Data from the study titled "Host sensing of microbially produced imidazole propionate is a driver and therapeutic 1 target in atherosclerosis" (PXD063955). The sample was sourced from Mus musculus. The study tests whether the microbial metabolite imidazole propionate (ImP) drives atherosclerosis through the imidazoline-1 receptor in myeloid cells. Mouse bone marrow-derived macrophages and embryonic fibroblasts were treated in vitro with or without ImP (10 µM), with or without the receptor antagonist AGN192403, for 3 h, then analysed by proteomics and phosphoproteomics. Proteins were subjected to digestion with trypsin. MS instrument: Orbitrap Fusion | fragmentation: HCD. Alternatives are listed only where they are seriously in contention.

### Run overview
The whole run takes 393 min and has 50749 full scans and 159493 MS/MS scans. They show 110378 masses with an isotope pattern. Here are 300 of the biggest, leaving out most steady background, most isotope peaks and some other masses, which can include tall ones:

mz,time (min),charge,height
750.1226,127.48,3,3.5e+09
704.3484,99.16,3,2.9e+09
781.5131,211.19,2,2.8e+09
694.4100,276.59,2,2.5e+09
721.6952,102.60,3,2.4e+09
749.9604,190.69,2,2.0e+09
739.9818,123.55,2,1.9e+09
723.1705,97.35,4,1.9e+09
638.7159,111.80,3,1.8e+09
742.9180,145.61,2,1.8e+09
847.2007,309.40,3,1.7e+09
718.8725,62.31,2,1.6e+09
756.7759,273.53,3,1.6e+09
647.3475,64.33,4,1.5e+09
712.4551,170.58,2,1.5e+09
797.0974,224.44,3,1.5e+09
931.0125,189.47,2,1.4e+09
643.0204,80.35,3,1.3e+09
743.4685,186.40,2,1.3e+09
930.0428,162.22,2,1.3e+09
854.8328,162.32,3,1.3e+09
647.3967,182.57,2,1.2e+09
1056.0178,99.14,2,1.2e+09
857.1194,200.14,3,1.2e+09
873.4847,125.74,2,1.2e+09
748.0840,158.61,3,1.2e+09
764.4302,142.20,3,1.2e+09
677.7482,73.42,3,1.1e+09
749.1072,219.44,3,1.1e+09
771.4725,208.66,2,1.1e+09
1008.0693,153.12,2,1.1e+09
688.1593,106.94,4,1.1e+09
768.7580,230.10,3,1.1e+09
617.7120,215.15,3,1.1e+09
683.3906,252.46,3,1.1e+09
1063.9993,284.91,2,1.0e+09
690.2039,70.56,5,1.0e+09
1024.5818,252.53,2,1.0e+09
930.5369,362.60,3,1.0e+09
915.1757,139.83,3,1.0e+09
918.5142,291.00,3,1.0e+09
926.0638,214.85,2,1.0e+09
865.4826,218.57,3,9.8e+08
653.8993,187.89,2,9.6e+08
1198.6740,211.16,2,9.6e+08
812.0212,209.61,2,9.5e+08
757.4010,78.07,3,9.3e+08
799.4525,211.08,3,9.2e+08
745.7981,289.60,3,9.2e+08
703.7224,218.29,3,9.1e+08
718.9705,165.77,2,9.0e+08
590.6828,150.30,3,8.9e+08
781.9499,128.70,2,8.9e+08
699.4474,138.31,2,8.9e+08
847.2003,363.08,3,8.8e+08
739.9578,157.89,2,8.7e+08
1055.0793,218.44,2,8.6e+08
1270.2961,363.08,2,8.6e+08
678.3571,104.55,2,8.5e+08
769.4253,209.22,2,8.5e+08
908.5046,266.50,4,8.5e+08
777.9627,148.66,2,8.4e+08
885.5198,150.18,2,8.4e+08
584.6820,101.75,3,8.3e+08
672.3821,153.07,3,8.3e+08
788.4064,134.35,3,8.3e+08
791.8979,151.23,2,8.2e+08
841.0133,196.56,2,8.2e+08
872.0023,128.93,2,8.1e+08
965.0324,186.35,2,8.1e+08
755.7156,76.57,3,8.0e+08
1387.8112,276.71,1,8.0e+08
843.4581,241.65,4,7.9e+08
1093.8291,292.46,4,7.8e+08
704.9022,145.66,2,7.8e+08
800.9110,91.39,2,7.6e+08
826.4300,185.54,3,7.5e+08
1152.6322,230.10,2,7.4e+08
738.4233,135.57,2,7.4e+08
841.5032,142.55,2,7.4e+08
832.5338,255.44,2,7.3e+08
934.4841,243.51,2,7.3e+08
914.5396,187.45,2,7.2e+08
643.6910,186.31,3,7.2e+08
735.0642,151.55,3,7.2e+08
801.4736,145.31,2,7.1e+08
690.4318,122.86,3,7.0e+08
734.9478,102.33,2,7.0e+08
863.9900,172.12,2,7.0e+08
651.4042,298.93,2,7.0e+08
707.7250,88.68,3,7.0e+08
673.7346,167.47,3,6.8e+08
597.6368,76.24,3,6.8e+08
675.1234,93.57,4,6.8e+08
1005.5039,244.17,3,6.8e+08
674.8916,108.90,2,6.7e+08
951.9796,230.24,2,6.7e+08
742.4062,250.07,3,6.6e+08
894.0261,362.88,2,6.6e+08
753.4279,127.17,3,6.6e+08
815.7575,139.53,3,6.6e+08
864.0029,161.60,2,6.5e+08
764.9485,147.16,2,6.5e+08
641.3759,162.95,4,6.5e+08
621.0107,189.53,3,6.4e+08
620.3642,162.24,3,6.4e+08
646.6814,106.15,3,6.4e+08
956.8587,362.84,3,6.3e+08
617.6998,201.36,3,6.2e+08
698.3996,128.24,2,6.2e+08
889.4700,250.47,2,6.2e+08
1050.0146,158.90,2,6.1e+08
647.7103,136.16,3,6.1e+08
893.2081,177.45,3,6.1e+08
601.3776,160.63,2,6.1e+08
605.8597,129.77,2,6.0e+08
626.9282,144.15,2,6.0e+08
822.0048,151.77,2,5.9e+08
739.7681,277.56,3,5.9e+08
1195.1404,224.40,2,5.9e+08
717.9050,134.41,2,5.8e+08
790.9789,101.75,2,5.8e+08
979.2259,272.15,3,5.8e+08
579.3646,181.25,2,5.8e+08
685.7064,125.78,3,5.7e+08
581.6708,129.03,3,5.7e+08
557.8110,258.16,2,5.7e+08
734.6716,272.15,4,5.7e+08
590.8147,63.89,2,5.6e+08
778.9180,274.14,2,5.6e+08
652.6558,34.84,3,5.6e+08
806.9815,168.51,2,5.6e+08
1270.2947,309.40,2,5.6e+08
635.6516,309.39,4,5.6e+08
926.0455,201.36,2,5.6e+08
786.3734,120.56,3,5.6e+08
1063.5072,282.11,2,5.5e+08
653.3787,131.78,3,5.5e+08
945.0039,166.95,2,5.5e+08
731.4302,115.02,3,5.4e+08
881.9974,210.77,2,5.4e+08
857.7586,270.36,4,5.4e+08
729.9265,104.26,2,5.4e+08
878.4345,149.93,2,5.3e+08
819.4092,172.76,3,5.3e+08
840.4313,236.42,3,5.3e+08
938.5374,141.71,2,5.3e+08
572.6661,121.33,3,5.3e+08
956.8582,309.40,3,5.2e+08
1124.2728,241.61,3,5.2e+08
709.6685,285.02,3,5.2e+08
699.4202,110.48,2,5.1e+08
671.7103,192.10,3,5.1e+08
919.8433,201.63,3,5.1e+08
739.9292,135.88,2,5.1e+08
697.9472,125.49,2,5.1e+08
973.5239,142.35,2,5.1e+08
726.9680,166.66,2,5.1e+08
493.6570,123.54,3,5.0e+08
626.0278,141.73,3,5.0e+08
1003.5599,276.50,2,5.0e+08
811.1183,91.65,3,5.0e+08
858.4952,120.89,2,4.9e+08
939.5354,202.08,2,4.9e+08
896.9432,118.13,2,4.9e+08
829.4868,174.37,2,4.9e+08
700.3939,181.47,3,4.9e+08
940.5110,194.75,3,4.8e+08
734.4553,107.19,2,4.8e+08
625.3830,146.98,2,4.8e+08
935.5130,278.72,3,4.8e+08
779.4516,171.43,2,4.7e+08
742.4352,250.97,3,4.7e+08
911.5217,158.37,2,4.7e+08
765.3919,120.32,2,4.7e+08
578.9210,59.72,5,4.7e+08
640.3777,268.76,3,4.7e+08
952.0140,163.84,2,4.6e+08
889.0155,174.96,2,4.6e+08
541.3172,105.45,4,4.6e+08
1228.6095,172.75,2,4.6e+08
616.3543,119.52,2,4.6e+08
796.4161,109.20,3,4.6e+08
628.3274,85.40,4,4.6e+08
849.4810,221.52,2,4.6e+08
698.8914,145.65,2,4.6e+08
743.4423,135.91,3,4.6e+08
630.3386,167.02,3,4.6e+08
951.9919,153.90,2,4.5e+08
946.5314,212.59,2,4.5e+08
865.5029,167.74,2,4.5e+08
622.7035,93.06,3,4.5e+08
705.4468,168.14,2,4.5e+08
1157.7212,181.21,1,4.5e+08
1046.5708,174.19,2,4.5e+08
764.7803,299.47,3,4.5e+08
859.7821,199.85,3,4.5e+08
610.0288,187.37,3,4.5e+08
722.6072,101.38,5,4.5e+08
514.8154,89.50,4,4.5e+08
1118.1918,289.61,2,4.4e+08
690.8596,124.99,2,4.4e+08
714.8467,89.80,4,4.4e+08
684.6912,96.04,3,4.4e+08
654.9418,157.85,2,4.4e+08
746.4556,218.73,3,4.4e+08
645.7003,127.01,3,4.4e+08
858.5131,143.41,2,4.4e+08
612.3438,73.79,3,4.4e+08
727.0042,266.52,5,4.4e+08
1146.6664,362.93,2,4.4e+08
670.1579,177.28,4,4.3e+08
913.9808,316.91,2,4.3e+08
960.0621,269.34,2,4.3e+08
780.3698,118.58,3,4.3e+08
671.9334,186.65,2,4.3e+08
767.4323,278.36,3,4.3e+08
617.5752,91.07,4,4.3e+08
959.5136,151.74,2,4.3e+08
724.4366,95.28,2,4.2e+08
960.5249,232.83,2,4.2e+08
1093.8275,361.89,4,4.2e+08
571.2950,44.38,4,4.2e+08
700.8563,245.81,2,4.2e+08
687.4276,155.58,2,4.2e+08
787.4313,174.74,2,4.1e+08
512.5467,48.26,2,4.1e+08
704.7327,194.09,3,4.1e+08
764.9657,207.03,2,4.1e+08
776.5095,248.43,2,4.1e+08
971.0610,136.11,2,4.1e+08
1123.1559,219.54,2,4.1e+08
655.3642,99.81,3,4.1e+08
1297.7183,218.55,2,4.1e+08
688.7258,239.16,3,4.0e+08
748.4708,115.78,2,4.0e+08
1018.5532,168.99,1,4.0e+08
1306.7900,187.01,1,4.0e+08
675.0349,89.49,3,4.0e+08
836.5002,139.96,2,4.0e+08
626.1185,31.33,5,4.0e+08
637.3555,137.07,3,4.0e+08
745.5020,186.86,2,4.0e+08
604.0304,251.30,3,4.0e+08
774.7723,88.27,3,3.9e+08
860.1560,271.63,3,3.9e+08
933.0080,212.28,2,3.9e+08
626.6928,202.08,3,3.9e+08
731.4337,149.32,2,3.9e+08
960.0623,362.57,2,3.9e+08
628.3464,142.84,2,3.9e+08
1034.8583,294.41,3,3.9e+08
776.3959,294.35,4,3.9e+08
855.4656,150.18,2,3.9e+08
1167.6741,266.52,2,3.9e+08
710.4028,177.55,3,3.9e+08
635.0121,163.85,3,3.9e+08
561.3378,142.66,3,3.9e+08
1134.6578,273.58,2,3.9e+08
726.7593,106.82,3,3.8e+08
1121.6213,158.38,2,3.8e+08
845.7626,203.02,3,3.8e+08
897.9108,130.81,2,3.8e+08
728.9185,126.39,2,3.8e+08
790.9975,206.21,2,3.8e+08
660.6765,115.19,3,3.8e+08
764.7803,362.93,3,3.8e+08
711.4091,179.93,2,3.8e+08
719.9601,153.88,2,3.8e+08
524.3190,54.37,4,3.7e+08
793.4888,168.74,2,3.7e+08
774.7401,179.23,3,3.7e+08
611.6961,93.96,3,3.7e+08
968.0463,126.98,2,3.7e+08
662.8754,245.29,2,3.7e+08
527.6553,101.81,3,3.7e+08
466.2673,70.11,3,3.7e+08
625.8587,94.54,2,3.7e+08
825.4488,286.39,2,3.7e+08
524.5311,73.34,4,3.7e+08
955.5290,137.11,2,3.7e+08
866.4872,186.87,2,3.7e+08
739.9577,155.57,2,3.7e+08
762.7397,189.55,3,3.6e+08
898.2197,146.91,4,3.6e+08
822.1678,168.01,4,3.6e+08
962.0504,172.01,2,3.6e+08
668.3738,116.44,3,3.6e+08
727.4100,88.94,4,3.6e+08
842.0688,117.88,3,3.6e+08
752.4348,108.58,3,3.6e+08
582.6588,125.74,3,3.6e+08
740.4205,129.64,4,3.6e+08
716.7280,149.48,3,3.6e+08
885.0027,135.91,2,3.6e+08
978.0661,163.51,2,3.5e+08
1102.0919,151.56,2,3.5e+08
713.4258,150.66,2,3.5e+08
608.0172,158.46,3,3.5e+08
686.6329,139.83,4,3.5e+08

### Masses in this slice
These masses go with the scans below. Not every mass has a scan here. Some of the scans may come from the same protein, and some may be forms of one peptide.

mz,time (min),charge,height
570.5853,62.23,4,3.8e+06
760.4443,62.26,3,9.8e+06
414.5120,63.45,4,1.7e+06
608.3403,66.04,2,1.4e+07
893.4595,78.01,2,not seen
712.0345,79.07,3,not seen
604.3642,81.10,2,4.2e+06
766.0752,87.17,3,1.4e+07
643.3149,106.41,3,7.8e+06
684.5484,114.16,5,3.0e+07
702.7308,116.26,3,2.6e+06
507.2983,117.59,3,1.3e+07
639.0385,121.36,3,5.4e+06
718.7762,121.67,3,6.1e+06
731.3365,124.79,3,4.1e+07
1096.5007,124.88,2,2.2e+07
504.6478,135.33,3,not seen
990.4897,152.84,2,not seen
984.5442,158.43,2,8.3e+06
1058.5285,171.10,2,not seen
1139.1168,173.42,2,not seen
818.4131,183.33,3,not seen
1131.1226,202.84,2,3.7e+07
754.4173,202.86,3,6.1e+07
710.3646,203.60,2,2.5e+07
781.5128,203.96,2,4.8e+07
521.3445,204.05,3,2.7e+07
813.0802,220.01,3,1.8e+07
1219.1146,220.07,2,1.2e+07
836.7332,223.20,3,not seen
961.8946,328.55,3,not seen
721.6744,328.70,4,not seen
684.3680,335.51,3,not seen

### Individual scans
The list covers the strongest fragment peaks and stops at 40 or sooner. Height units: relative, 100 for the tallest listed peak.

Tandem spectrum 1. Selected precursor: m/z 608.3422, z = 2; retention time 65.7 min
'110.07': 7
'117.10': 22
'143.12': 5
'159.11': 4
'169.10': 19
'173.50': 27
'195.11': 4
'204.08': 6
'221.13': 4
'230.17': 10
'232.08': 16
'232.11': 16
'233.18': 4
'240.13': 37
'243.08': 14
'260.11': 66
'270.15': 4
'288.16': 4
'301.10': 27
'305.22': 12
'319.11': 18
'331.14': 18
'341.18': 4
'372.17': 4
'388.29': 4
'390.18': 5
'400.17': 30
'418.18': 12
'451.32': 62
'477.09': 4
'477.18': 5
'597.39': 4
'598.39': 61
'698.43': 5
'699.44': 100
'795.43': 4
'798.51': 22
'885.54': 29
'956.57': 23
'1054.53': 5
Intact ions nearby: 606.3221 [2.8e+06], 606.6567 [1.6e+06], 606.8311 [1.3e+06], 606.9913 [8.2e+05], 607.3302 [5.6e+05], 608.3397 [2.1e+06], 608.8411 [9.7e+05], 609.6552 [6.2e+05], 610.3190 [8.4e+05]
Peptide: VC[Carbamidomethyl]ASVTFK[TMTpro]
Confidence: 0.99
From: Exportin-2 (Cse1l, Q9ERK4)
Interpreted peaks: 451.32 = y1; 598.39 = y2; 699.44 = y3; 798.51 = y4; 885.54 = y5; 956.57 = y6; 260.11 = b2; 331.14 = b3; 418.18 = b4; 400.17 = b4-H2O; 232.11 = a2; 390.18 = a4; 204.08 = internal C[Carbamidomethyl]A-CO; 232.08 = internal C[Carbamidomethyl]A; 270.15 = internal SVT-H2O; 288.16 = internal SVT; 301.10 = internal C[Carbamidomethyl]AS-H2O; 319.11 = internal C[Carbamidomethyl]AS; 305.22 = whole tag

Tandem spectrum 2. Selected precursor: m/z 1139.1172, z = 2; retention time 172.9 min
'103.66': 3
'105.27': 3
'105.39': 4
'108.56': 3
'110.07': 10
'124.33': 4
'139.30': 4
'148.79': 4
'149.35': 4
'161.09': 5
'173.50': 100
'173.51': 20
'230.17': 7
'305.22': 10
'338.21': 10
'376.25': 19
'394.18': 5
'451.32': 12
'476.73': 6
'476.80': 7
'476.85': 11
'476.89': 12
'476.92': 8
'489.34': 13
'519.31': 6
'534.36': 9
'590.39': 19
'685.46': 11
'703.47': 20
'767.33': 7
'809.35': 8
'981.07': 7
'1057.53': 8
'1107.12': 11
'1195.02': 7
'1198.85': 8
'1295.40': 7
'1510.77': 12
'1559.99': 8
Peptide: [TMTpro]-ALTLPGSSENEYIM[Oxidation]K[TMTpro]
Confidence: 0.90
From: Exportin-2 (Cse1l, Q9ERK4)
Interpreted peaks: 451.32 = y1; 376.25 = b1; 489.34 = b2; 590.39 = b3; 703.47 = b4; 534.36 = y2-CH4SO; 1510.77 = y11-CH4SO; 685.46 = b4-H2O; 1107.12 = precursor-CH4SO++; 305.22 = whole tag

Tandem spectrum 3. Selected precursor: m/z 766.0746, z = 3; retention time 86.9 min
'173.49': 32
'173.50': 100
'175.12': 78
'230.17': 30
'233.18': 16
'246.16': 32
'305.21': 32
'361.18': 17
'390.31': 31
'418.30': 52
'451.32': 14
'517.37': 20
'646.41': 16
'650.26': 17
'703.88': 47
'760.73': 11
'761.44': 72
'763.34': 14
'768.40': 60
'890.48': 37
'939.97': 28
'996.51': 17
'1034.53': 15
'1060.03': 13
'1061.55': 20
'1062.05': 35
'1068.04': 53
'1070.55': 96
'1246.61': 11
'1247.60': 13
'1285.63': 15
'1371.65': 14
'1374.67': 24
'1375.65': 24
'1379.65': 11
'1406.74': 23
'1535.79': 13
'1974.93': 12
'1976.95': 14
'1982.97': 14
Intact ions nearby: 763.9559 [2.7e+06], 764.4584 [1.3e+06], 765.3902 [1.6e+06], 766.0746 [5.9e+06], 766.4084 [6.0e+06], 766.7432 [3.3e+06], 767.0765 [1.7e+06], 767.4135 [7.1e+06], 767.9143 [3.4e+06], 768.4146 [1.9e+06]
Peptide: [TMTpro]-IVEDEPNK[TMTpro]IC[Carbamidomethyl]EADR
Confidence: 0.99
From: Exportin-2 (Cse1l, Q9ERK4)
Interpreted peaks: 175.12 = y1; 361.18 = y3; 650.26 = y5; 763.34 = y6; 1406.74 = y9; 703.88 = y9++; 1535.79 = y10; 768.40 = y10++; 939.97 = y13++; 418.30 = b1; 517.37 = b2; 646.41 = b3; 761.44 = b4; 890.48 = b5; 1061.55 = b13++; 390.31 = a1; 305.21 = whole tag; 1062.05 = b13++ iso1

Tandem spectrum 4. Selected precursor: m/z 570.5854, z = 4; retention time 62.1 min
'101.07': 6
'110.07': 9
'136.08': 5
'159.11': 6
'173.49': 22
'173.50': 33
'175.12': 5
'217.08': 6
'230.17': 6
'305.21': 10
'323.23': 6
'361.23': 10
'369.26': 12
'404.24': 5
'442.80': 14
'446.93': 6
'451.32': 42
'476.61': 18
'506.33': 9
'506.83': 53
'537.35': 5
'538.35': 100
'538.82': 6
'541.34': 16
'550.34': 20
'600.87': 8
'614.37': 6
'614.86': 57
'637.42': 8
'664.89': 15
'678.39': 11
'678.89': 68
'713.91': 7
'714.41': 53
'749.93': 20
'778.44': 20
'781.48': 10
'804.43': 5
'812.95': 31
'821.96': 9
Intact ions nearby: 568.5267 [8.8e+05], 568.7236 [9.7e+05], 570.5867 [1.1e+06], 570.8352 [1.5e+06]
Peptide: [TMTpro]-K[TMTpro]FQSEQAAGSVSK[TMTpro]
Confidence: 0.99
From: Mitochondrial fission 1 protein (Fis1, Q9CQ92)
Interpreted peaks: 451.32 = y1; 538.35 = y2; 637.42 = y3; 781.48 = y5; 369.26 = b1++; 442.80 = b2++; 506.83 = b3++; 550.34 = b4++; 614.86 = b5++; 678.89 = b6++; 714.41 = b7++; 749.93 = b8++; 778.44 = b9++; 821.96 = b10++; 541.34 = b4-H2O++; 812.95 = b10-H2O++; 217.08 = internal SE; 101.07 = Imm-Q; 305.21 = whole tag

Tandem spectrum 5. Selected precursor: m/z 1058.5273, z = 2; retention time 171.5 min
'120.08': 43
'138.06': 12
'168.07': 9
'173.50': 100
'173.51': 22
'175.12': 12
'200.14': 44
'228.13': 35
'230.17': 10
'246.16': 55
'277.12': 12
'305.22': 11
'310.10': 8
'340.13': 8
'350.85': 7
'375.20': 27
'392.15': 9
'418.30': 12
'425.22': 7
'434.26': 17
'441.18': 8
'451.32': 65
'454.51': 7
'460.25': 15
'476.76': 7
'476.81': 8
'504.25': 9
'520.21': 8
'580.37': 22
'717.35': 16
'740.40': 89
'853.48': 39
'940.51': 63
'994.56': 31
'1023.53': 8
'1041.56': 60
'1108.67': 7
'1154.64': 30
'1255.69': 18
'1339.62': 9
Peptide: NLFEDQNTLTSIC[Carbamidomethyl]EK[TMTpro]
Confidence: 0.99
From: Exportin-2 (Cse1l, Q9ERK4)
Interpreted peaks: 451.32 = y1; 580.37 = y2; 740.40 = y3; 853.48 = y4; 940.51 = y5; 1041.56 = y6; 1154.64 = y7; 1255.69 = y8; 228.13 = b2; 375.20 = b3; 504.25 = b4; 200.14 = a2; 277.12 = internal FE; 392.15 = internal FED; 520.21 = internal FEDQ; 120.08 = Imm-F; 305.22 = whole tag

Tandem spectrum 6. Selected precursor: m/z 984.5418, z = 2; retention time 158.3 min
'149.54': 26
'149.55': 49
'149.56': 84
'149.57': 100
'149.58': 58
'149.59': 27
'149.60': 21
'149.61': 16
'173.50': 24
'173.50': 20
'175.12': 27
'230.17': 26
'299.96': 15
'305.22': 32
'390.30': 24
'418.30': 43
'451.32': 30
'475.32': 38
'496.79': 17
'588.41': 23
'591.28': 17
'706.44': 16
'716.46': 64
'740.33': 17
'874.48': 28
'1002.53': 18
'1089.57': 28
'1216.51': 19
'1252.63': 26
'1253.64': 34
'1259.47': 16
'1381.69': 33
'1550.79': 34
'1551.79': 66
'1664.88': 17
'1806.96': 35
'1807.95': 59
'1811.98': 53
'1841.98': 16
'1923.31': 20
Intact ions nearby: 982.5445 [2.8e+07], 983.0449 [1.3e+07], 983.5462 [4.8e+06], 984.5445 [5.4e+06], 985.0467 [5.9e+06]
Peptide: [TMTpro]-LGLQYSQGLISGSNAR
Confidence: 0.99
From: Translation initiation factor eIF2B subunit delta (Eif2b4, Q61749)
Interpreted peaks: 175.12 = y1; 591.28 = y6; 874.48 = y9; 1002.53 = y10; 1089.57 = y11; 1252.63 = y12; 1550.79 = y15; 418.30 = b1; 475.32 = b2; 588.41 = b3; 716.46 = b4; 390.30 = a1; 305.22 = whole tag; 1253.64 = y12 iso1

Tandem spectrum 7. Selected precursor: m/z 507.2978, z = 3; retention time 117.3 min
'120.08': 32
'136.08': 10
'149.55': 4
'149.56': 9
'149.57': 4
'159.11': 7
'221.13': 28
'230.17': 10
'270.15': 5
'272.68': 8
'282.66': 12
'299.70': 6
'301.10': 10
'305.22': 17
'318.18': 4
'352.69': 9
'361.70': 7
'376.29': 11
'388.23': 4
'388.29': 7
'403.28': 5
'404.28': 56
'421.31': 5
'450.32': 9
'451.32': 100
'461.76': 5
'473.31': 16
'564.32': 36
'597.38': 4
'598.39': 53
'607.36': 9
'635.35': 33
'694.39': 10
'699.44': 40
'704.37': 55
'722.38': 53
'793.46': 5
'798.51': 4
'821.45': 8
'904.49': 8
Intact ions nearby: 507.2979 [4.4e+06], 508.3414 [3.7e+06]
Against scan 1, the neutral mass is about 304.20 Da heavier. The peaks in common include scan 1's y1, y2, y3 and y4. Shifted by that mass: scan 1's b2 to 564.32, b3 to 635.35, b4 to 722.38.
Peptide: [TMTpro]-VC[Carbamidomethyl]ASVTFK[TMTpro]
Confidence: 0.99
From: Exportin-2 (Cse1l, Q9ERK4)
Interpreted peaks: 451.32 = y1; 598.39 = y2; 299.70 = y2++; 699.44 = y3; 798.51 = y4; 404.28 = b1; 564.32 = b2; 635.35 = b3; 722.38 = b4; 821.45 = b5; 704.37 = b4-H2O; 904.49 = b6-H2O; 376.29 = a1; 607.36 = a3; 694.39 = a4; 793.46 = a5; 120.08 = Imm-F; 305.22 = whole tag

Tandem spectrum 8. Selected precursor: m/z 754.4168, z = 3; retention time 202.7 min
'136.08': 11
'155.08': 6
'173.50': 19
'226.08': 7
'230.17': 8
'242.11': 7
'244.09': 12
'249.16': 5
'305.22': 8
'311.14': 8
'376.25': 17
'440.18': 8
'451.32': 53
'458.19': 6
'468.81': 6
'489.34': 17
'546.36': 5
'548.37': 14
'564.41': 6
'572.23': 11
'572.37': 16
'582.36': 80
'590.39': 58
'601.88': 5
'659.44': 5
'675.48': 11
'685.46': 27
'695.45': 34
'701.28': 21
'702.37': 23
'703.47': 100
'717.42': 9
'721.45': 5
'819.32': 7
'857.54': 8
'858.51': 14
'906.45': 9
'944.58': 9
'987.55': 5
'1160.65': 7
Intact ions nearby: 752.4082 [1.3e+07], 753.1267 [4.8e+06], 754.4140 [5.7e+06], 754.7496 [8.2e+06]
Compared with scan 2, the neutral mass is about 15.99 Da lighter. The peaks in common include scan 2's b1, b2, b3, b4 and y1.
Peptide: [TMTpro]-ALTLPGSSENEYIMK[TMTpro]
Confidence: 0.99
From: Exportin-2 (Cse1l, Q9ERK4)
Interpreted peaks: 451.32 = y1; 582.36 = y2; 695.45 = y3; 858.51 = y4; 987.55 = y5; 376.25 = b1; 489.34 = b2; 590.39 = b3; 703.47 = b4; 857.54 = b6; 944.58 = b7; 1160.65 = b9; 572.37 = b3-H2O; 685.46 = b4-H2O; 675.48 = a4; 155.08 = internal PG; 226.08 = internal EN-H2O; 242.11 = internal PGS; 244.09 = internal EN; 458.19 = internal PGSSE; 572.23 = internal PGSSEN; 136.08 = Imm-Y; 305.22 = whole tag

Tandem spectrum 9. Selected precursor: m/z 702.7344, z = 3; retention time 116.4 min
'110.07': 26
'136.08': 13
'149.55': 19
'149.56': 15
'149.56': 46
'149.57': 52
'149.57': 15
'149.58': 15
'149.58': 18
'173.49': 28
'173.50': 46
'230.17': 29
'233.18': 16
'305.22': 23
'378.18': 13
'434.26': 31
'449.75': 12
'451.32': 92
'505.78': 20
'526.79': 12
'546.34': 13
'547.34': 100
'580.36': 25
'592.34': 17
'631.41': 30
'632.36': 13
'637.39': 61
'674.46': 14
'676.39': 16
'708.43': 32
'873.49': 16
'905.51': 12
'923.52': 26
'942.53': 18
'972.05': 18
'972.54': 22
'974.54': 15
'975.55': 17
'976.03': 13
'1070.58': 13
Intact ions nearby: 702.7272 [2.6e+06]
Peptide: [TMTpro]-ELPGPGSQLGGTAGEK[TMTpro]
Confidence: 0.90
From: Translation initiation factor eIF2B subunit delta (Eif2b4, Q61749)
Interpreted peaks: 451.32 = y1; 580.36 = y2; 637.39 = y3; 708.43 = y4; 923.52 = y7; 434.26 = b1; 547.34 = b2; 942.53 = b7; 1070.58 = b8; 905.51 = y7-H2O; 305.22 = whole tag

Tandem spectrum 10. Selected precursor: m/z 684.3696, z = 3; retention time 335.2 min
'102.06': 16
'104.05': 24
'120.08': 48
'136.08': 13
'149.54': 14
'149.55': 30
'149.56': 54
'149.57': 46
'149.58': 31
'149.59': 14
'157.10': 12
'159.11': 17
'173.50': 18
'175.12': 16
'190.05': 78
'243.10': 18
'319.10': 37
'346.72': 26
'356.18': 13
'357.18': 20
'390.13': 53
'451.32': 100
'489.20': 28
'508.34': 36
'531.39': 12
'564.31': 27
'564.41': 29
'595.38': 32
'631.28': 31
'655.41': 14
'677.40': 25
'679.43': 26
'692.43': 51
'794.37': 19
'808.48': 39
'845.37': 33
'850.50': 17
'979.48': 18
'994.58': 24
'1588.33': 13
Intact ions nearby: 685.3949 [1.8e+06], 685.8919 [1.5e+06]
Peptide: [Acetyl]-M[Oxidation]EAVLNELVSVEDLK[TMTpro]
Confidence: 0.99
From: Mitochondrial fission 1 protein (Fis1, Q9CQ92)
Interpreted peaks: 451.32 = y1; 564.41 = y2; 679.43 = y3; 808.48 = y4; 994.58 = y6; 190.05 = b1; 319.10 = b2; 390.13 = b3; 489.20 = b4; 845.37 = b7; 357.18 = internal LNE; 102.06 = Imm-E; 104.05 = Imm-M

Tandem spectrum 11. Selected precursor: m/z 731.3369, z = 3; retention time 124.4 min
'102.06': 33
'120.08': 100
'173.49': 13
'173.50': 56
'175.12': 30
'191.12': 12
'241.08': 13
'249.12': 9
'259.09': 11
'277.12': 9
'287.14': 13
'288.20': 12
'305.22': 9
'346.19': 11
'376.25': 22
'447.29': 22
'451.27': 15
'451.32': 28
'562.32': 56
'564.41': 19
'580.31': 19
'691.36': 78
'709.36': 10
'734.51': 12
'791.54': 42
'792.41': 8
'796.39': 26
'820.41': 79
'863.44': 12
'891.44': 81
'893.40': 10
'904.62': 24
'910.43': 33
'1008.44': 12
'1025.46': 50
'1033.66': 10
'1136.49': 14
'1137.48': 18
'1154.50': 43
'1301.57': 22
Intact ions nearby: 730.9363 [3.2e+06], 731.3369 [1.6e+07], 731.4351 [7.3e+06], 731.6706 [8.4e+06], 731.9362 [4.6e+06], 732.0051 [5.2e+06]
Peptide: [TMTpro]-AADEEAFEDNSEEYIR
Confidence: 0.99
From: Exportin-2 (Cse1l, Q9ERK4)
Interpreted peaks: 175.12 = y1; 288.20 = y2; 451.27 = y3; 580.31 = y4; 709.36 = y5; 796.39 = y6; 910.43 = y7; 1025.46 = y8; 1154.50 = y9; 1301.57 = y10; 376.25 = b1; 447.29 = b2; 562.32 = b3; 691.36 = b4; 820.41 = b5; 891.44 = b6; 893.40 = y7-NH3; 1008.44 = y8-NH3; 1136.49 = y9-H2O; 1137.48 = y9-NH3; 792.41 = a5; 863.44 = a6; 241.08 = internal EE-H2O; 249.12 = internal FE-CO; 259.09 = internal EE; 277.12 = internal FE; 102.06 = Imm-E; 120.08 = Imm-F; 305.22 = whole tag

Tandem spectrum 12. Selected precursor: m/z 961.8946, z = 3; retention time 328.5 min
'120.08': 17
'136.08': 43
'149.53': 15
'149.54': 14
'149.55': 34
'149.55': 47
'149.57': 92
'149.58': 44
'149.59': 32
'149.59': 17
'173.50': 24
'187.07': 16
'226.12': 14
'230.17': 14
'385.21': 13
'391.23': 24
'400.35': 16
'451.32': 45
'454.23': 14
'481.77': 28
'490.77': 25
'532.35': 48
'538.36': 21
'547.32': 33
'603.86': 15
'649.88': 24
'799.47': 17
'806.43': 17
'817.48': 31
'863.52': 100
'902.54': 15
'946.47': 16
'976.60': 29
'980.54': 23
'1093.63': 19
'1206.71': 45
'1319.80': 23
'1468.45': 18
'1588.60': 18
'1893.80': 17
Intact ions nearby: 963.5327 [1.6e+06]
Peptide: [TMTpro]-AGVPTSYLLIPAASYVLPEVSK[TMTpro]
Confidence: 0.90
From: Translation initiation factor eIF2B subunit delta (Eif2b4, Q61749)
Interpreted peaks: 451.32 = y1; 538.36 = y2; 863.52 = y5; 976.60 = y6; 532.35 = b3; 817.48 = b6; 980.54 = b7; 1093.63 = b8; 1206.71 = b9; 1319.80 = b10; 799.47 = b6-H2O; 385.21 = internal VPTS; 136.08 = Imm-Y

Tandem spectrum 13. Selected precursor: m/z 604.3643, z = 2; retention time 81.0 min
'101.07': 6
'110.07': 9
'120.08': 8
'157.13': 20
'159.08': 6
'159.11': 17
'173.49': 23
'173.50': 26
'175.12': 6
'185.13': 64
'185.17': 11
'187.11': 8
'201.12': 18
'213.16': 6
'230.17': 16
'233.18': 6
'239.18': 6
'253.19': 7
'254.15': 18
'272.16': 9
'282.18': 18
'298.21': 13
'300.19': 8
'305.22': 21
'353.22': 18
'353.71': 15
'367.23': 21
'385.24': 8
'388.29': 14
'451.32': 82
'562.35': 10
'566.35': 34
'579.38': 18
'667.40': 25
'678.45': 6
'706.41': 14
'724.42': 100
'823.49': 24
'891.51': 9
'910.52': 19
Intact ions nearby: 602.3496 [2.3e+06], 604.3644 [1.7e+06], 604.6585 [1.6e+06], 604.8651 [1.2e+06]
Peptide: LALSVGTDK[TMTpro]
Confidence: 0.99
From: p21-activated protein kinase-interacting protein 1 (Pak1ip1, Q9DCE5)
Interpreted peaks: 451.32 = y1; 566.35 = y2; 667.40 = y3; 724.42 = y4; 823.49 = y5; 910.52 = y6; 185.13 = b2; 298.21 = b3; 385.24 = b4; 706.41 = y4-H2O; 353.71 = y4-H2O++; 367.23 = b4-H2O; 157.13 = a2; 159.08 = internal GT; 159.11 = internal SV-CO; 187.11 = internal SV; 201.12 = internal LS; 254.15 = internal ALS-H2O; 272.16 = internal ALS; 282.18 = internal LSV-H2O; 300.19 = internal LSV; 305.22 = whole tag

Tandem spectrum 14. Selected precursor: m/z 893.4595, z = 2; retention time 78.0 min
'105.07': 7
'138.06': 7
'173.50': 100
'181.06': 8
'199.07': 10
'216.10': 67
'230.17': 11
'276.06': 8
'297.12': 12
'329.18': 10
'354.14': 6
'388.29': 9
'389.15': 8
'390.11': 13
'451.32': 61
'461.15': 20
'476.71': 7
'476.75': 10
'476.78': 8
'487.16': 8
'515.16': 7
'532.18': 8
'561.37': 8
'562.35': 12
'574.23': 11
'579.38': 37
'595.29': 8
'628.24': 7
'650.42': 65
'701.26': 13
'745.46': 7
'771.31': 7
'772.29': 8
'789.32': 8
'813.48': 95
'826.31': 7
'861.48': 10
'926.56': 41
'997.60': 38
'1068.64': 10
Peptide: SQIC[Carbamidomethyl]DNAALYAQK[TMTpro]
Confidence: 0.99
From: Exportin-2 (Cse1l, Q9ERK4)
Interpreted peaks: 451.32 = y1; 579.38 = y2; 650.42 = y3; 813.48 = y4; 926.56 = y5; 997.60 = y6; 1068.64 = y7; 216.10 = b2; 329.18 = b3; 789.32 = b7; 561.37 = y2-H2O; 562.35 = y2-NH3; 199.07 = b2-NH3; 701.26 = b6-NH3; 771.31 = b7-H2O; 772.29 = b7-NH3; 276.06 = internal C[Carbamidomethyl]D; 389.15 = internal IC[Carbamidomethyl]D; 390.11 = internal C[Carbamidomethyl]DN; 461.15 = internal C[Carbamidomethyl]DNA

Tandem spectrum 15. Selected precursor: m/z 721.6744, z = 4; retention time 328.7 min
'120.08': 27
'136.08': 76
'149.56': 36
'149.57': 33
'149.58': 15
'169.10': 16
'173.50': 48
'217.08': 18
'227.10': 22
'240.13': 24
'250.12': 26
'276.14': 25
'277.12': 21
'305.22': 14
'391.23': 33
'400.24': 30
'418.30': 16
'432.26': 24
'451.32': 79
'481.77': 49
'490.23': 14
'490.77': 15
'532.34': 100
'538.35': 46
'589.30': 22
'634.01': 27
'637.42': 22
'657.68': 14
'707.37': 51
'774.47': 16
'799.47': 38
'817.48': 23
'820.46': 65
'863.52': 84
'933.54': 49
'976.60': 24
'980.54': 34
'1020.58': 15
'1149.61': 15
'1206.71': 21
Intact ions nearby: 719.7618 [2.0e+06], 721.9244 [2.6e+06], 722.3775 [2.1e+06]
The same neutral mass as scan 12, at another charge and at about the same time. Recurring here: scan 12's b3, b6, b7, b9, y1, y2, y5 and y6.
Peptide: [TMTpro]-AGVPTSYLLIPAASYVLPEVSK[TMTpro]
Confidence: 0.90
From: Translation initiation factor eIF2B subunit delta (Eif2b4, Q61749)
Interpreted peaks: 451.32 = y1; 538.35 = y2; 637.42 = y3; 863.52 = y5; 432.26 = y5++; 976.60 = y6; 532.34 = b3; 817.48 = b6; 980.54 = b7; 1206.71 = b9; 799.47 = b6-H2O; 169.10 = internal PA; 227.10 = internal PE; 240.13 = internal PAA; 490.23 = internal PAASY; 589.30 = internal PAASYV; 136.08 = Imm-Y; 305.22 = whole tag

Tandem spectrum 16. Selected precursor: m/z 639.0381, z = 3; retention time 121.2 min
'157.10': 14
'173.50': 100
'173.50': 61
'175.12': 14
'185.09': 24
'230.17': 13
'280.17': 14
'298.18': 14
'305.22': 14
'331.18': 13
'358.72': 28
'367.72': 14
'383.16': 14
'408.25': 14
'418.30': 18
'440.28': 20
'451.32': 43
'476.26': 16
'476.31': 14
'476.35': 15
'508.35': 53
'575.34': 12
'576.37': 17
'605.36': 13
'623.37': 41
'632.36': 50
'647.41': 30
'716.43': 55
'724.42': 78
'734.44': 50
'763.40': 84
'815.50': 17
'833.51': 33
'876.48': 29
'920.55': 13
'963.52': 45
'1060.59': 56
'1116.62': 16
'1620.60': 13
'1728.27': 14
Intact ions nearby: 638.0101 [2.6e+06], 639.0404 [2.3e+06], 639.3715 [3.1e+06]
Peptide: [TMTpro]-LGTASVSGTITN[Deamidated]GK[TMTpro]
Confidence: 0.90
From: p21-activated protein kinase-interacting protein 1 (Pak1ip1, Q9DCE5)
Interpreted peaks: 451.32 = y1; 508.35 = y2; 623.37 = y3; 724.42 = y4; 418.30 = b1; 576.37 = b3; 647.41 = b4; 734.44 = b5; 833.51 = b6; 920.55 = b7; 605.36 = y3-H2O; 716.43 = b5-H2O; 815.50 = b6-H2O; 305.22 = whole tag

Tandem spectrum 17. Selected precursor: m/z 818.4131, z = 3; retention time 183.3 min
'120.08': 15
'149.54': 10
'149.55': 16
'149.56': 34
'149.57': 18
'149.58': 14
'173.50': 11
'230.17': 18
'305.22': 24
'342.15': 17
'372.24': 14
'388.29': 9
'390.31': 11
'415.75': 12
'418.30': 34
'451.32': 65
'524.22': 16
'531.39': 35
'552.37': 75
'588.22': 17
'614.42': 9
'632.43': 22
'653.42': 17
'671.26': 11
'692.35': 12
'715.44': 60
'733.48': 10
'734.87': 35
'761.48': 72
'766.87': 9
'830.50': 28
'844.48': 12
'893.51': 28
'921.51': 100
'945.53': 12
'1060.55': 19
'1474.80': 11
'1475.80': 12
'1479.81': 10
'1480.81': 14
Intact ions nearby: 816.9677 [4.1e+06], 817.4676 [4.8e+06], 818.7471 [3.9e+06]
Peptide: [TMTpro]-LLTEC[Carbamidomethyl]PPMM[Oxidation]DTEYTK[TMTpro]
Confidence: 0.50
Other candidates: [TMTpro]-LLTEC[Carbamidomethyl]PPM[Oxidation]MDTEYTK[TMTpro] 0.45
From: Exportin-2 (Cse1l, Q9ERK4)
Interpreted peaks under the best match: 451.32 = y1; 552.37 = y2; 715.44 = y3; 844.48 = y4; 945.53 = y5; 1060.55 = y6; 766.87 = y10++; 418.30 = b1; 531.39 = b2; 632.43 = b3; 761.48 = b4; 921.51 = b5; 734.87 = y10-CH4SO++; 614.42 = b3-H2O; 390.31 = a1; 733.48 = a4; 893.51 = a5; 588.22 = internal PPMM[Oxidation]D; 305.22 = whole tag

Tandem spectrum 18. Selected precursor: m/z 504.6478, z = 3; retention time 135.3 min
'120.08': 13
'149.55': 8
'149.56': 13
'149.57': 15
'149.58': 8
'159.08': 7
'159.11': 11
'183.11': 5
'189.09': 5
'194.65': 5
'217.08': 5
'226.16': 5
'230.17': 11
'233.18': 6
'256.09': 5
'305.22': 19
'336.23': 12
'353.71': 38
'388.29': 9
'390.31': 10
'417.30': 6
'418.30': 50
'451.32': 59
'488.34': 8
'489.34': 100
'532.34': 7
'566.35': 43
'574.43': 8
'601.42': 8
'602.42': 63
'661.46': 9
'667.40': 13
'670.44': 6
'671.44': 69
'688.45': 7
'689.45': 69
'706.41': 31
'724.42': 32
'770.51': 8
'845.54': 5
Against scan 13, this peptide measures about 304.21 Da heavier. Shared peaks include that scan's y1, y2, y3 and y4. Moved by the same mass: scan 13's b2 to 489.34, b3 to 602.42, b4 to 689.45.
Peptide: [TMTpro]-LALSVGTDK[TMTpro]
Confidence: 0.99
From: p21-activated protein kinase-interacting protein 1 (Pak1ip1, Q9DCE5)
Interpreted peaks: 451.32 = y1; 226.16 = y1++; 566.35 = y2; 667.40 = y3; 724.42 = y4; 418.30 = b1; 489.34 = b2; 602.42 = b3; 689.45 = b4; 845.54 = b6; 706.41 = y4-H2O; 353.71 = y4-H2O++; 671.44 = b4-H2O; 770.51 = b5-H2O; 390.31 = a1; 574.43 = a3; 661.46 = a4; 159.08 = internal GT; 189.09 = internal TD-CO; 217.08 = internal TD; 305.22 = whole tag

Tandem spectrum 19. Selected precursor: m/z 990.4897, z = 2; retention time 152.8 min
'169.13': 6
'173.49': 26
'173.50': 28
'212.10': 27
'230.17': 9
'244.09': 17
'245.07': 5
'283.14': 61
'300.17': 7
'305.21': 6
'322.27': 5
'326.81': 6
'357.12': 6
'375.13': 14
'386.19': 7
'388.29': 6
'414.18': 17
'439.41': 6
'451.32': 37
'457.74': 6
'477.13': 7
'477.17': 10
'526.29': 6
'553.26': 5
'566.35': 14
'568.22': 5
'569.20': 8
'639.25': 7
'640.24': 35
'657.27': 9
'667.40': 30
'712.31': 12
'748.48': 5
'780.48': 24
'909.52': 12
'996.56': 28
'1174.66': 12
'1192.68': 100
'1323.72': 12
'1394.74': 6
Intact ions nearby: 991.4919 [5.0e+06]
Peptide: QDMPNAMPVSELTDK[TMTpro]
Confidence: 0.99
From: ADP-ribosylation factor 5 (Arf5, P84084)
Interpreted peaks: 451.32 = y1; 566.35 = y2; 667.40 = y3; 780.48 = y4; 909.52 = y5; 996.56 = y6; 1192.68 = y8; 1323.72 = y9; 1394.74 = y10; 244.09 = b2; 375.13 = b3; 657.27 = b6; 1174.66 = y8-H2O; 357.12 = b3-H2O; 568.22 = b5-H2O; 569.20 = b5-NH3; 639.25 = b6-H2O; 640.24 = b6-NH3; 212.10 = internal PN; 283.14 = internal PNA; 414.18 = internal MPNA; 526.29 = internal PVSEL; 305.21 = whole tag

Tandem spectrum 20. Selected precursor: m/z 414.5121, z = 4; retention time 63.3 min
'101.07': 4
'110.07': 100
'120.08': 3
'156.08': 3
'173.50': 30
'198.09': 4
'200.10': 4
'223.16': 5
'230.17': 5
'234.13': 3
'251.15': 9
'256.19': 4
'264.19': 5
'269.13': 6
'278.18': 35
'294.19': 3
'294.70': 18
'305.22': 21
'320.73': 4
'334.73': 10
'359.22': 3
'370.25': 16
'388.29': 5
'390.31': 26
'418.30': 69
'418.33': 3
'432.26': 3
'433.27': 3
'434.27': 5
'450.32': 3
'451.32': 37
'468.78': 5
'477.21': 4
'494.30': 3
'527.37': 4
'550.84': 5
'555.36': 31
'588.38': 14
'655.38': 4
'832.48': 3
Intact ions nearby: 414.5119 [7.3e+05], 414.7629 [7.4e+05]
Peptide: [TMTpro]-IHLAQSLHK[TMTpro]
Confidence: 0.99
From: Exportin-2 (Cse1l, Q9ERK4)
Interpreted peaks: 451.32 = y1; 588.38 = y2; 294.70 = y2++; 494.30 = y6++; 550.84 = y7++; 418.30 = b1; 555.36 = b2; 278.18 = b2++; 334.73 = b3++; 370.25 = b4++; 434.27 = b5++; 468.78 = b6-H2O++; 390.31 = a1; 527.37 = a2; 200.10 = internal AQ; 223.16 = internal HL-CO; 251.15 = internal HL; 101.07 = Imm-Q; 110.07 = Imm-H; 305.22 = whole tag

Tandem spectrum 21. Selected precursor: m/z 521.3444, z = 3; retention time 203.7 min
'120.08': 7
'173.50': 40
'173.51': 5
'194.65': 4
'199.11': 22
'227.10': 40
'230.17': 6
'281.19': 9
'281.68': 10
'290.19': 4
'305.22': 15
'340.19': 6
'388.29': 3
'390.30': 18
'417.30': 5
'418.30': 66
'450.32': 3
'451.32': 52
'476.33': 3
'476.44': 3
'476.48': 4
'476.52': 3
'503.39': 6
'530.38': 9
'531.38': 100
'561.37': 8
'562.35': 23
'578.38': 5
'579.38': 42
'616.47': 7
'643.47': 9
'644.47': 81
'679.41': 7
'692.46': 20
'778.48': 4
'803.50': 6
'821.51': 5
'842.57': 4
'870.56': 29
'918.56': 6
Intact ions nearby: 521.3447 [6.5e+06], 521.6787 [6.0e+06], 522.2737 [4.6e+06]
Peptide: [TMTpro]-IIIPEIQK[TMTpro]
Confidence: 0.99
From: Exportin-2 (Cse1l, Q9ERK4)
Interpreted peaks: 451.32 = y1; 579.38 = y2; 290.19 = y2++; 692.46 = y3; 821.51 = y4; 918.56 = y5; 418.30 = b1; 531.38 = b2; 644.47 = b3; 870.56 = b5; 561.37 = y2-H2O; 562.35 = y2-NH3; 281.68 = y2-NH3++; 803.50 = y4-H2O; 390.30 = a1; 503.39 = a2; 616.47 = a3; 842.57 = a5; 199.11 = internal PE-CO; 227.10 = internal PE; 340.19 = internal IPE; 305.22 = whole tag

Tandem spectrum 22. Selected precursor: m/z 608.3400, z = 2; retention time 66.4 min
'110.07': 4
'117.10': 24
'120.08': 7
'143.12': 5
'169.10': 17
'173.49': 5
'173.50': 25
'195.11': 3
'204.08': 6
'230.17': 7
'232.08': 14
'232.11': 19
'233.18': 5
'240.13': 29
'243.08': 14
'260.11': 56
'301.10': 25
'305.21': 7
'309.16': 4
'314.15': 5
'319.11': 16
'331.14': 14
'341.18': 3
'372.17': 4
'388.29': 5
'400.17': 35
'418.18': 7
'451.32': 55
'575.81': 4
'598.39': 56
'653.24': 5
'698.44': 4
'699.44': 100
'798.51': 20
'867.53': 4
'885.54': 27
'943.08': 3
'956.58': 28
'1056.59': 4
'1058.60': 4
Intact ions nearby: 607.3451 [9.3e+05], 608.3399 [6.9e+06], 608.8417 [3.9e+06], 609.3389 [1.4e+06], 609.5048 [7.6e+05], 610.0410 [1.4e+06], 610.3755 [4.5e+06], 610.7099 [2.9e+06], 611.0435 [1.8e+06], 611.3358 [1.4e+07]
The same precursor as scan 1. Recurring here: scan 1's b3, b4, y1, y2, y3, y4, y5 and y6.
Peptide: VC[Carbamidomethyl]ASVTFK[TMTpro]
Confidence: 0.99
From: Exportin-2 (Cse1l, Q9ERK4)
Interpreted peaks: 451.32 = y1; 598.39 = y2; 699.44 = y3; 798.51 = y4; 885.54 = y5; 956.58 = y6; 260.11 = b2; 331.14 = b3; 418.18 = b4; 867.53 = y5-H2O; 400.17 = b4-H2O; 232.11 = a2; 204.08 = internal C[Carbamidomethyl]A-CO; 232.08 = internal C[Carbamidomethyl]A; 301.10 = internal C[Carbamidomethyl]AS-H2O; 319.11 = internal C[Carbamidomethyl]AS; 120.08 = Imm-F; 305.21 = whole tag

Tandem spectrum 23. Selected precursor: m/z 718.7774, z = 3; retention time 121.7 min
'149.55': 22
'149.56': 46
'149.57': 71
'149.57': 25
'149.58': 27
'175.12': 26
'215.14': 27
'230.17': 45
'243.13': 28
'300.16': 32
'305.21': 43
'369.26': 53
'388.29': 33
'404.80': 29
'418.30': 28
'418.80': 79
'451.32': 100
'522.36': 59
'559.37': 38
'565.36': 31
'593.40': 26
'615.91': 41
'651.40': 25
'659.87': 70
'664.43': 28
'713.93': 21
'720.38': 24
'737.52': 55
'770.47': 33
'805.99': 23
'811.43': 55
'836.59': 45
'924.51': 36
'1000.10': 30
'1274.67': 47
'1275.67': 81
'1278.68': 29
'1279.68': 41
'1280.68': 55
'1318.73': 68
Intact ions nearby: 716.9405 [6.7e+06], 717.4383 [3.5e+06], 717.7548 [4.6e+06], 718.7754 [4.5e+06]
Peptide: [TMTpro]-K[TMTpro]VPPSLLC[Carbamidomethyl]EAK[TMTpro]
Confidence: 0.99
From: p21-activated protein kinase-interacting protein 1 (Pak1ip1, Q9DCE5)
Interpreted peaks: 451.32 = y1; 522.36 = y2; 651.40 = y3; 811.43 = y4; 924.51 = y5; 1318.73 = y9; 659.87 = y9++; 737.52 = b1; 369.26 = b1++; 836.59 = b2; 418.80 = b2++; 559.37 = b5++; 615.91 = b6++; 305.21 = whole tag

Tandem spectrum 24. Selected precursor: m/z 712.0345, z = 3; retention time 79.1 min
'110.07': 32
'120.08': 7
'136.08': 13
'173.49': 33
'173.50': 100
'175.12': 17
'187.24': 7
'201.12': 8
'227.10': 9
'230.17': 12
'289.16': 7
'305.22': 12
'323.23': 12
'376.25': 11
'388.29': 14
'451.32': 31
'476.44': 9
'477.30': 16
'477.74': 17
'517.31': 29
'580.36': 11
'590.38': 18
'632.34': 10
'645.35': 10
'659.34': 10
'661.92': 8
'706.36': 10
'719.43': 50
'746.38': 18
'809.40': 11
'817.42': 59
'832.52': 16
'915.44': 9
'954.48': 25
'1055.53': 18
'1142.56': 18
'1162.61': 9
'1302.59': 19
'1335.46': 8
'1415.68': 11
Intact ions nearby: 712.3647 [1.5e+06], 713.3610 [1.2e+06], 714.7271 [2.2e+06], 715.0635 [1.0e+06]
Peptide: [TMTpro]-ATIELC[Carbamidomethyl]STHANDASALR
Confidence: 0.99
From: Exportin-2 (Cse1l, Q9ERK4)
Interpreted peaks: 175.12 = y1; 517.31 = y5; 632.34 = y6; 746.38 = y7; 817.42 = y8; 954.48 = y9; 477.74 = y9++; 1055.53 = y10; 1142.56 = y11; 1302.59 = y12; 1415.68 = y13; 376.25 = b1; 477.30 = b2; 590.38 = b3; 719.43 = b4; 832.52 = b5; 659.34 = b9++; 809.40 = b12++; 1162.61 = b8-H2O; 915.44 = b15-NH3++; 706.36 = precursor-NH3+++; 110.07 = Imm-H; 305.22 = whole tag

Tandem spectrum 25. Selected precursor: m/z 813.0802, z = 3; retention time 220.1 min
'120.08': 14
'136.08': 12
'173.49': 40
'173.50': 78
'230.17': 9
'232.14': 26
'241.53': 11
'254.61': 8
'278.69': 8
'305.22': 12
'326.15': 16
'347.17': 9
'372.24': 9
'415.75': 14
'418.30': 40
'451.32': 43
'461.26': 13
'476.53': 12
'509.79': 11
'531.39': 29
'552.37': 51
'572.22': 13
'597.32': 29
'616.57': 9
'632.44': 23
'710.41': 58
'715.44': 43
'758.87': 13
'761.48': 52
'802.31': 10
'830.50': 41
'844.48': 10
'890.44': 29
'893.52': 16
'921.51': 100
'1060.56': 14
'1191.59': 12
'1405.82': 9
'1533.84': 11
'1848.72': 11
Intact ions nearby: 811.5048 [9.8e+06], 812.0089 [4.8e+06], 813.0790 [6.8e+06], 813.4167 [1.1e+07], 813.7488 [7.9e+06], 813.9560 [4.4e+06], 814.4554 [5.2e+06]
Peptide: [TMTpro]-LLTEC[Carbamidomethyl]PPMMDTEYTK[TMTpro]
Confidence: 0.99
From: Exportin-2 (Cse1l, Q9ERK4)
Interpreted peaks: 451.32 = y1; 552.37 = y2; 715.44 = y3; 844.48 = y4; 1060.56 = y6; 1191.59 = y7; 758.87 = y10++; 418.30 = b1; 531.39 = b2; 632.44 = b3; 761.48 = b4; 921.51 = b5; 893.52 = a5; 326.15 = internal PPM; 572.22 = internal PPMMD; 136.08 = Imm-Y; 305.22 = whole tag

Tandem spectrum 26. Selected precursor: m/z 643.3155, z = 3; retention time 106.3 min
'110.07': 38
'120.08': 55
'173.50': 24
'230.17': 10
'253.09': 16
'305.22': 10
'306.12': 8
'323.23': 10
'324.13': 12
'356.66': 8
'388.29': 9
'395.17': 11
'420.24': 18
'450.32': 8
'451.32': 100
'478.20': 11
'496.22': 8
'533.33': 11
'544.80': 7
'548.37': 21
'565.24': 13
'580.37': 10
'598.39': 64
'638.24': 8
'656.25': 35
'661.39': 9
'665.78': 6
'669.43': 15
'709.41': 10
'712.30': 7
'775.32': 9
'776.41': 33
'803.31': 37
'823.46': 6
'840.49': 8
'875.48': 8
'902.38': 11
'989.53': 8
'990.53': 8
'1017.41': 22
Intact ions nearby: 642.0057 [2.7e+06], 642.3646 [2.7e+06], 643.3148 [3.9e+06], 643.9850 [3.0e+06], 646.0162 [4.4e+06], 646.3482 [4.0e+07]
Peptide: HDAATC[Carbamidomethyl]FVDAGNAFK[TMTpro]
Confidence: 0.99
From: Alpha-soluble NSF attachment protein (Napa, Q9DB05)
Interpreted peaks: 451.32 = y1; 598.39 = y2; 669.43 = y3; 840.49 = y5; 253.09 = b2; 324.13 = b3; 395.17 = b4; 496.22 = b5; 656.25 = b6; 803.31 = b7; 902.38 = b8; 1017.41 = b9; 665.78 = b13++; 823.46 = y5-NH3; 306.12 = b3-H2O; 478.20 = b5-H2O; 638.24 = b6-H2O; 775.32 = a7; 110.07 = Imm-H; 120.08 = Imm-F; 305.22 = whole tag

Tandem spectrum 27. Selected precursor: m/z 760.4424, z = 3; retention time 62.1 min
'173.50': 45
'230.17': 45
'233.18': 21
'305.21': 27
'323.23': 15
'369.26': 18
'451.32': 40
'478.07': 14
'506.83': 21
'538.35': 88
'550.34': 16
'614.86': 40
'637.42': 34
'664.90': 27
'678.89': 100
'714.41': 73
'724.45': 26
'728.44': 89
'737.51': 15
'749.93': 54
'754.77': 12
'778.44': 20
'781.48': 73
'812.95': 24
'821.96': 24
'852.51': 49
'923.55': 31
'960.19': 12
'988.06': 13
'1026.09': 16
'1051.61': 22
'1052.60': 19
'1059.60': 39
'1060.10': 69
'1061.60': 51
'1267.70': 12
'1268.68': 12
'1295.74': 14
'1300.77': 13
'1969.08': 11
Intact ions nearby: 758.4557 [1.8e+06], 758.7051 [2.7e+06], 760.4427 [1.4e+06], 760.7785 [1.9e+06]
The same neutral mass as scan 4, in a different charge state and at about the same time. The peaks in common include that scan's b7++, b8++, b9++, b10++, y1, y2, y3 and y5.
Peptide: [TMTpro]-K[TMTpro]FQSEQAAGSVSK[TMTpro]
Confidence: 0.99
From: Mitochondrial fission 1 protein (Fis1, Q9CQ92)
Interpreted peaks: 451.32 = y1; 538.35 = y2; 637.42 = y3; 724.45 = y4; 781.48 = y5; 852.51 = y6; 923.55 = y7; 1051.61 = y8; 1267.70 = y10; 737.51 = b1; 369.26 = b1++; 506.83 = b3++; 550.34 = b4++; 614.86 = b5++; 678.89 = b6++; 714.41 = b7++; 749.93 = b8++; 778.44 = b9++; 821.96 = b10++; 812.95 = b10-H2O++; 754.77 = precursor-NH3+++; 305.21 = whole tag

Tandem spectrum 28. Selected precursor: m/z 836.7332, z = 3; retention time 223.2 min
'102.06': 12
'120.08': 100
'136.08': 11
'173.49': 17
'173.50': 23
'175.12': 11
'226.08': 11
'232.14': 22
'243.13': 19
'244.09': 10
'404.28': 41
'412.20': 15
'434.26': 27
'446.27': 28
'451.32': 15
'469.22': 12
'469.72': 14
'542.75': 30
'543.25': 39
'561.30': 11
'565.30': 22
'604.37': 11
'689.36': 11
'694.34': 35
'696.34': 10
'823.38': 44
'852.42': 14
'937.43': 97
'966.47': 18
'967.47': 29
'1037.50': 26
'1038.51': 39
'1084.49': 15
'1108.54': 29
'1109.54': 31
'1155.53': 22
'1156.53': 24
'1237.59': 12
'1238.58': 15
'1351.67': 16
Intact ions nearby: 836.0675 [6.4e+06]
Peptide: [TMTpro]-GTC[Carbamidomethyl]AGWM[Oxidation]AGIPGHPGHNGTPGR
Confidence: 0.60
Other candidates: other 0.40
From: Adiponectin (Adipoq, Q60994), if the peptide is right
Interpreted peaks: 175.12 = y1; 232.14 = y2; 694.34 = b4; 1084.49 = b7; 1155.53 = b8; 1156.53 = b8 iso1
Likely interfering peptide: [TMTpro]-EMEENFALEAANYQDTIGR [z=3] - 446.27 = y4; 561.30 = y5; 565.30 = b2; 689.36 = y6; 823.38 = b4; 852.42 = y7; 937.43 = b5; 966.47 = y8; 1037.50 = y9; 1108.54 = y10; 1237.59 = y11

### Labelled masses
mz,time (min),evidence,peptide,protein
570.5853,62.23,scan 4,[TMTpro]-K[TMTpro]FQSEQAAGSVSK[TMTpro],Fis1
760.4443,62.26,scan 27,[TMTpro]-K[TMTpro]FQSEQAAGSVSK[TMTpro],Fis1
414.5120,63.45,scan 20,[TMTpro]-IHLAQSLHK[TMTpro],Cse1l
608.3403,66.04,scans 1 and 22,VC[Carbamidomethyl]ASVTFK[TMTpro],Cse1l
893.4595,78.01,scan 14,SQIC[Carbamidomethyl]DNAALYAQK[TMTpro],Cse1l
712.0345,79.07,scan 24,[TMTpro]-ATIELC[Carbamidomethyl]STHANDASALR,Cse1l
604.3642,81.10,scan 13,LALSVGTDK[TMTpro],Pak1ip1
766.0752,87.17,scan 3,[TMTpro]-IVEDEPNK[TMTpro]IC[Carbamidomethyl]EADR,Cse1l
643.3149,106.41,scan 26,HDAATC[Carbamidomethyl]FVDAGNAFK[TMTpro],Napa
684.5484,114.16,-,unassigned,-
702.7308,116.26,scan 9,[TMTpro]-ELPGPGSQLGGTAGEK[TMTpro],Eif2b4
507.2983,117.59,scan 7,[TMTpro]-VC[Carbamidomethyl]ASVTFK[TMTpro],Cse1l
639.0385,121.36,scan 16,[TMTpro]-LGTASVSGTITN[Deamidated]GK[TMTpro],Pak1ip1
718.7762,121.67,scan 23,[TMTpro]-K[TMTpro]VPPSLLC[Carbamidomethyl]EAK[TMTpro],Pak1ip1
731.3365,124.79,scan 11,[TMTpro]-AADEEAFEDNSEEYIR,Cse1l
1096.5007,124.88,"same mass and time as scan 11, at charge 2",[TMTpro]-AADEEAFEDNSEEYIR,Cse1l
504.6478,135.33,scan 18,[TMTpro]-LALSVGTDK[TMTpro],Pak1ip1
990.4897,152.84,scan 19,QDMPNAMPVSELTDK[TMTpro],Arf5
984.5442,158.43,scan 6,[TMTpro]-LGLQYSQGLISGSNAR,Eif2b4
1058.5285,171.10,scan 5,NLFEDQNTLTSIC[Carbamidomethyl]EK[TMTpro],Cse1l
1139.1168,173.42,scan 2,[TMTpro]-ALTLPGSSENEYIM[Oxidation]K[TMTpro],Cse1l
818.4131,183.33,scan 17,[TMTpro]-LLTEC[Carbamidomethyl]PPMM[Oxidation]DTEYTK[TMTpro] (site uncertain),Cse1l
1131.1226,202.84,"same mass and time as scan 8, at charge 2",[TMTpro]-ALTLPGSSENEYIMK[TMTpro],Cse1l
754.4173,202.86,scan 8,[TMTpro]-ALTLPGSSENEYIMK[TMTpro],Cse1l
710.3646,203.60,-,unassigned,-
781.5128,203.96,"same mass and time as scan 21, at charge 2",[TMTpro]-IIIPEIQK[TMTpro],Cse1l
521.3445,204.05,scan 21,[TMTpro]-IIIPEIQK[TMTpro],Cse1l
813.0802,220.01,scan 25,[TMTpro]-LLTEC[Carbamidomethyl]PPMMDTEYTK[TMTpro],Cse1l
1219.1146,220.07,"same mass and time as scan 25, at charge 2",[TMTpro]-LLTEC[Carbamidomethyl]PPMMDTEYTK[TMTpro],Cse1l
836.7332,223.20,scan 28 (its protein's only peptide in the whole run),[TMTpro]-GTC[Carbamidomethyl]AGWM[Oxidation]AGIPGHPGHNGTPGR (uncertain),"Adipoq, if the peptide is right (rests on one peptide)"
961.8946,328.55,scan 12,[TMTpro]-AGVPTSYLLIPAASYVLPEVSK[TMTpro],Eif2b4
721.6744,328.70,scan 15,[TMTpro]-AGVPTSYLLIPAASYVLPEVSK[TMTpro],Eif2b4
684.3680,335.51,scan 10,[Acetyl]-M[Oxidation]EAVLNELVSVEDLK[TMTpro],Fis1

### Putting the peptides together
- Scans 1, 2, 3, 5, 7, 8, 11, 14, 17, 20, 21, 22, 24 and 25: 10 peptides of Exportin-2 (Cse1l, Q9ERK4). These scans cover residues 60-67, 76-89, 190-206, 269-281, 332-346, 356-371, 560-574, 825-832, 849-863 and 926-934 of its 971 residues.
- Scans 4, 10 and 27: 2 peptides of Mitochondrial fission 1 protein (Fis1, Q9CQ92). These scans cover residues 1-15 and 20-32 of its 152 residues.
- Scans 6, 9, 12 and 15: 3 peptides of Translation initiation factor eIF2B subunit delta (Eif2b4, Q61749). These scans cover residues 75-90, 211-226 and 380-401 of its 524 residues.
- Scans 13, 16, 18 and 23: 3 peptides of p21-activated protein kinase-interacting protein 1 (Pak1ip1, Q9DCE5). These scans cover residues 137-145, 192-205 and 281-291 of its 382 residues.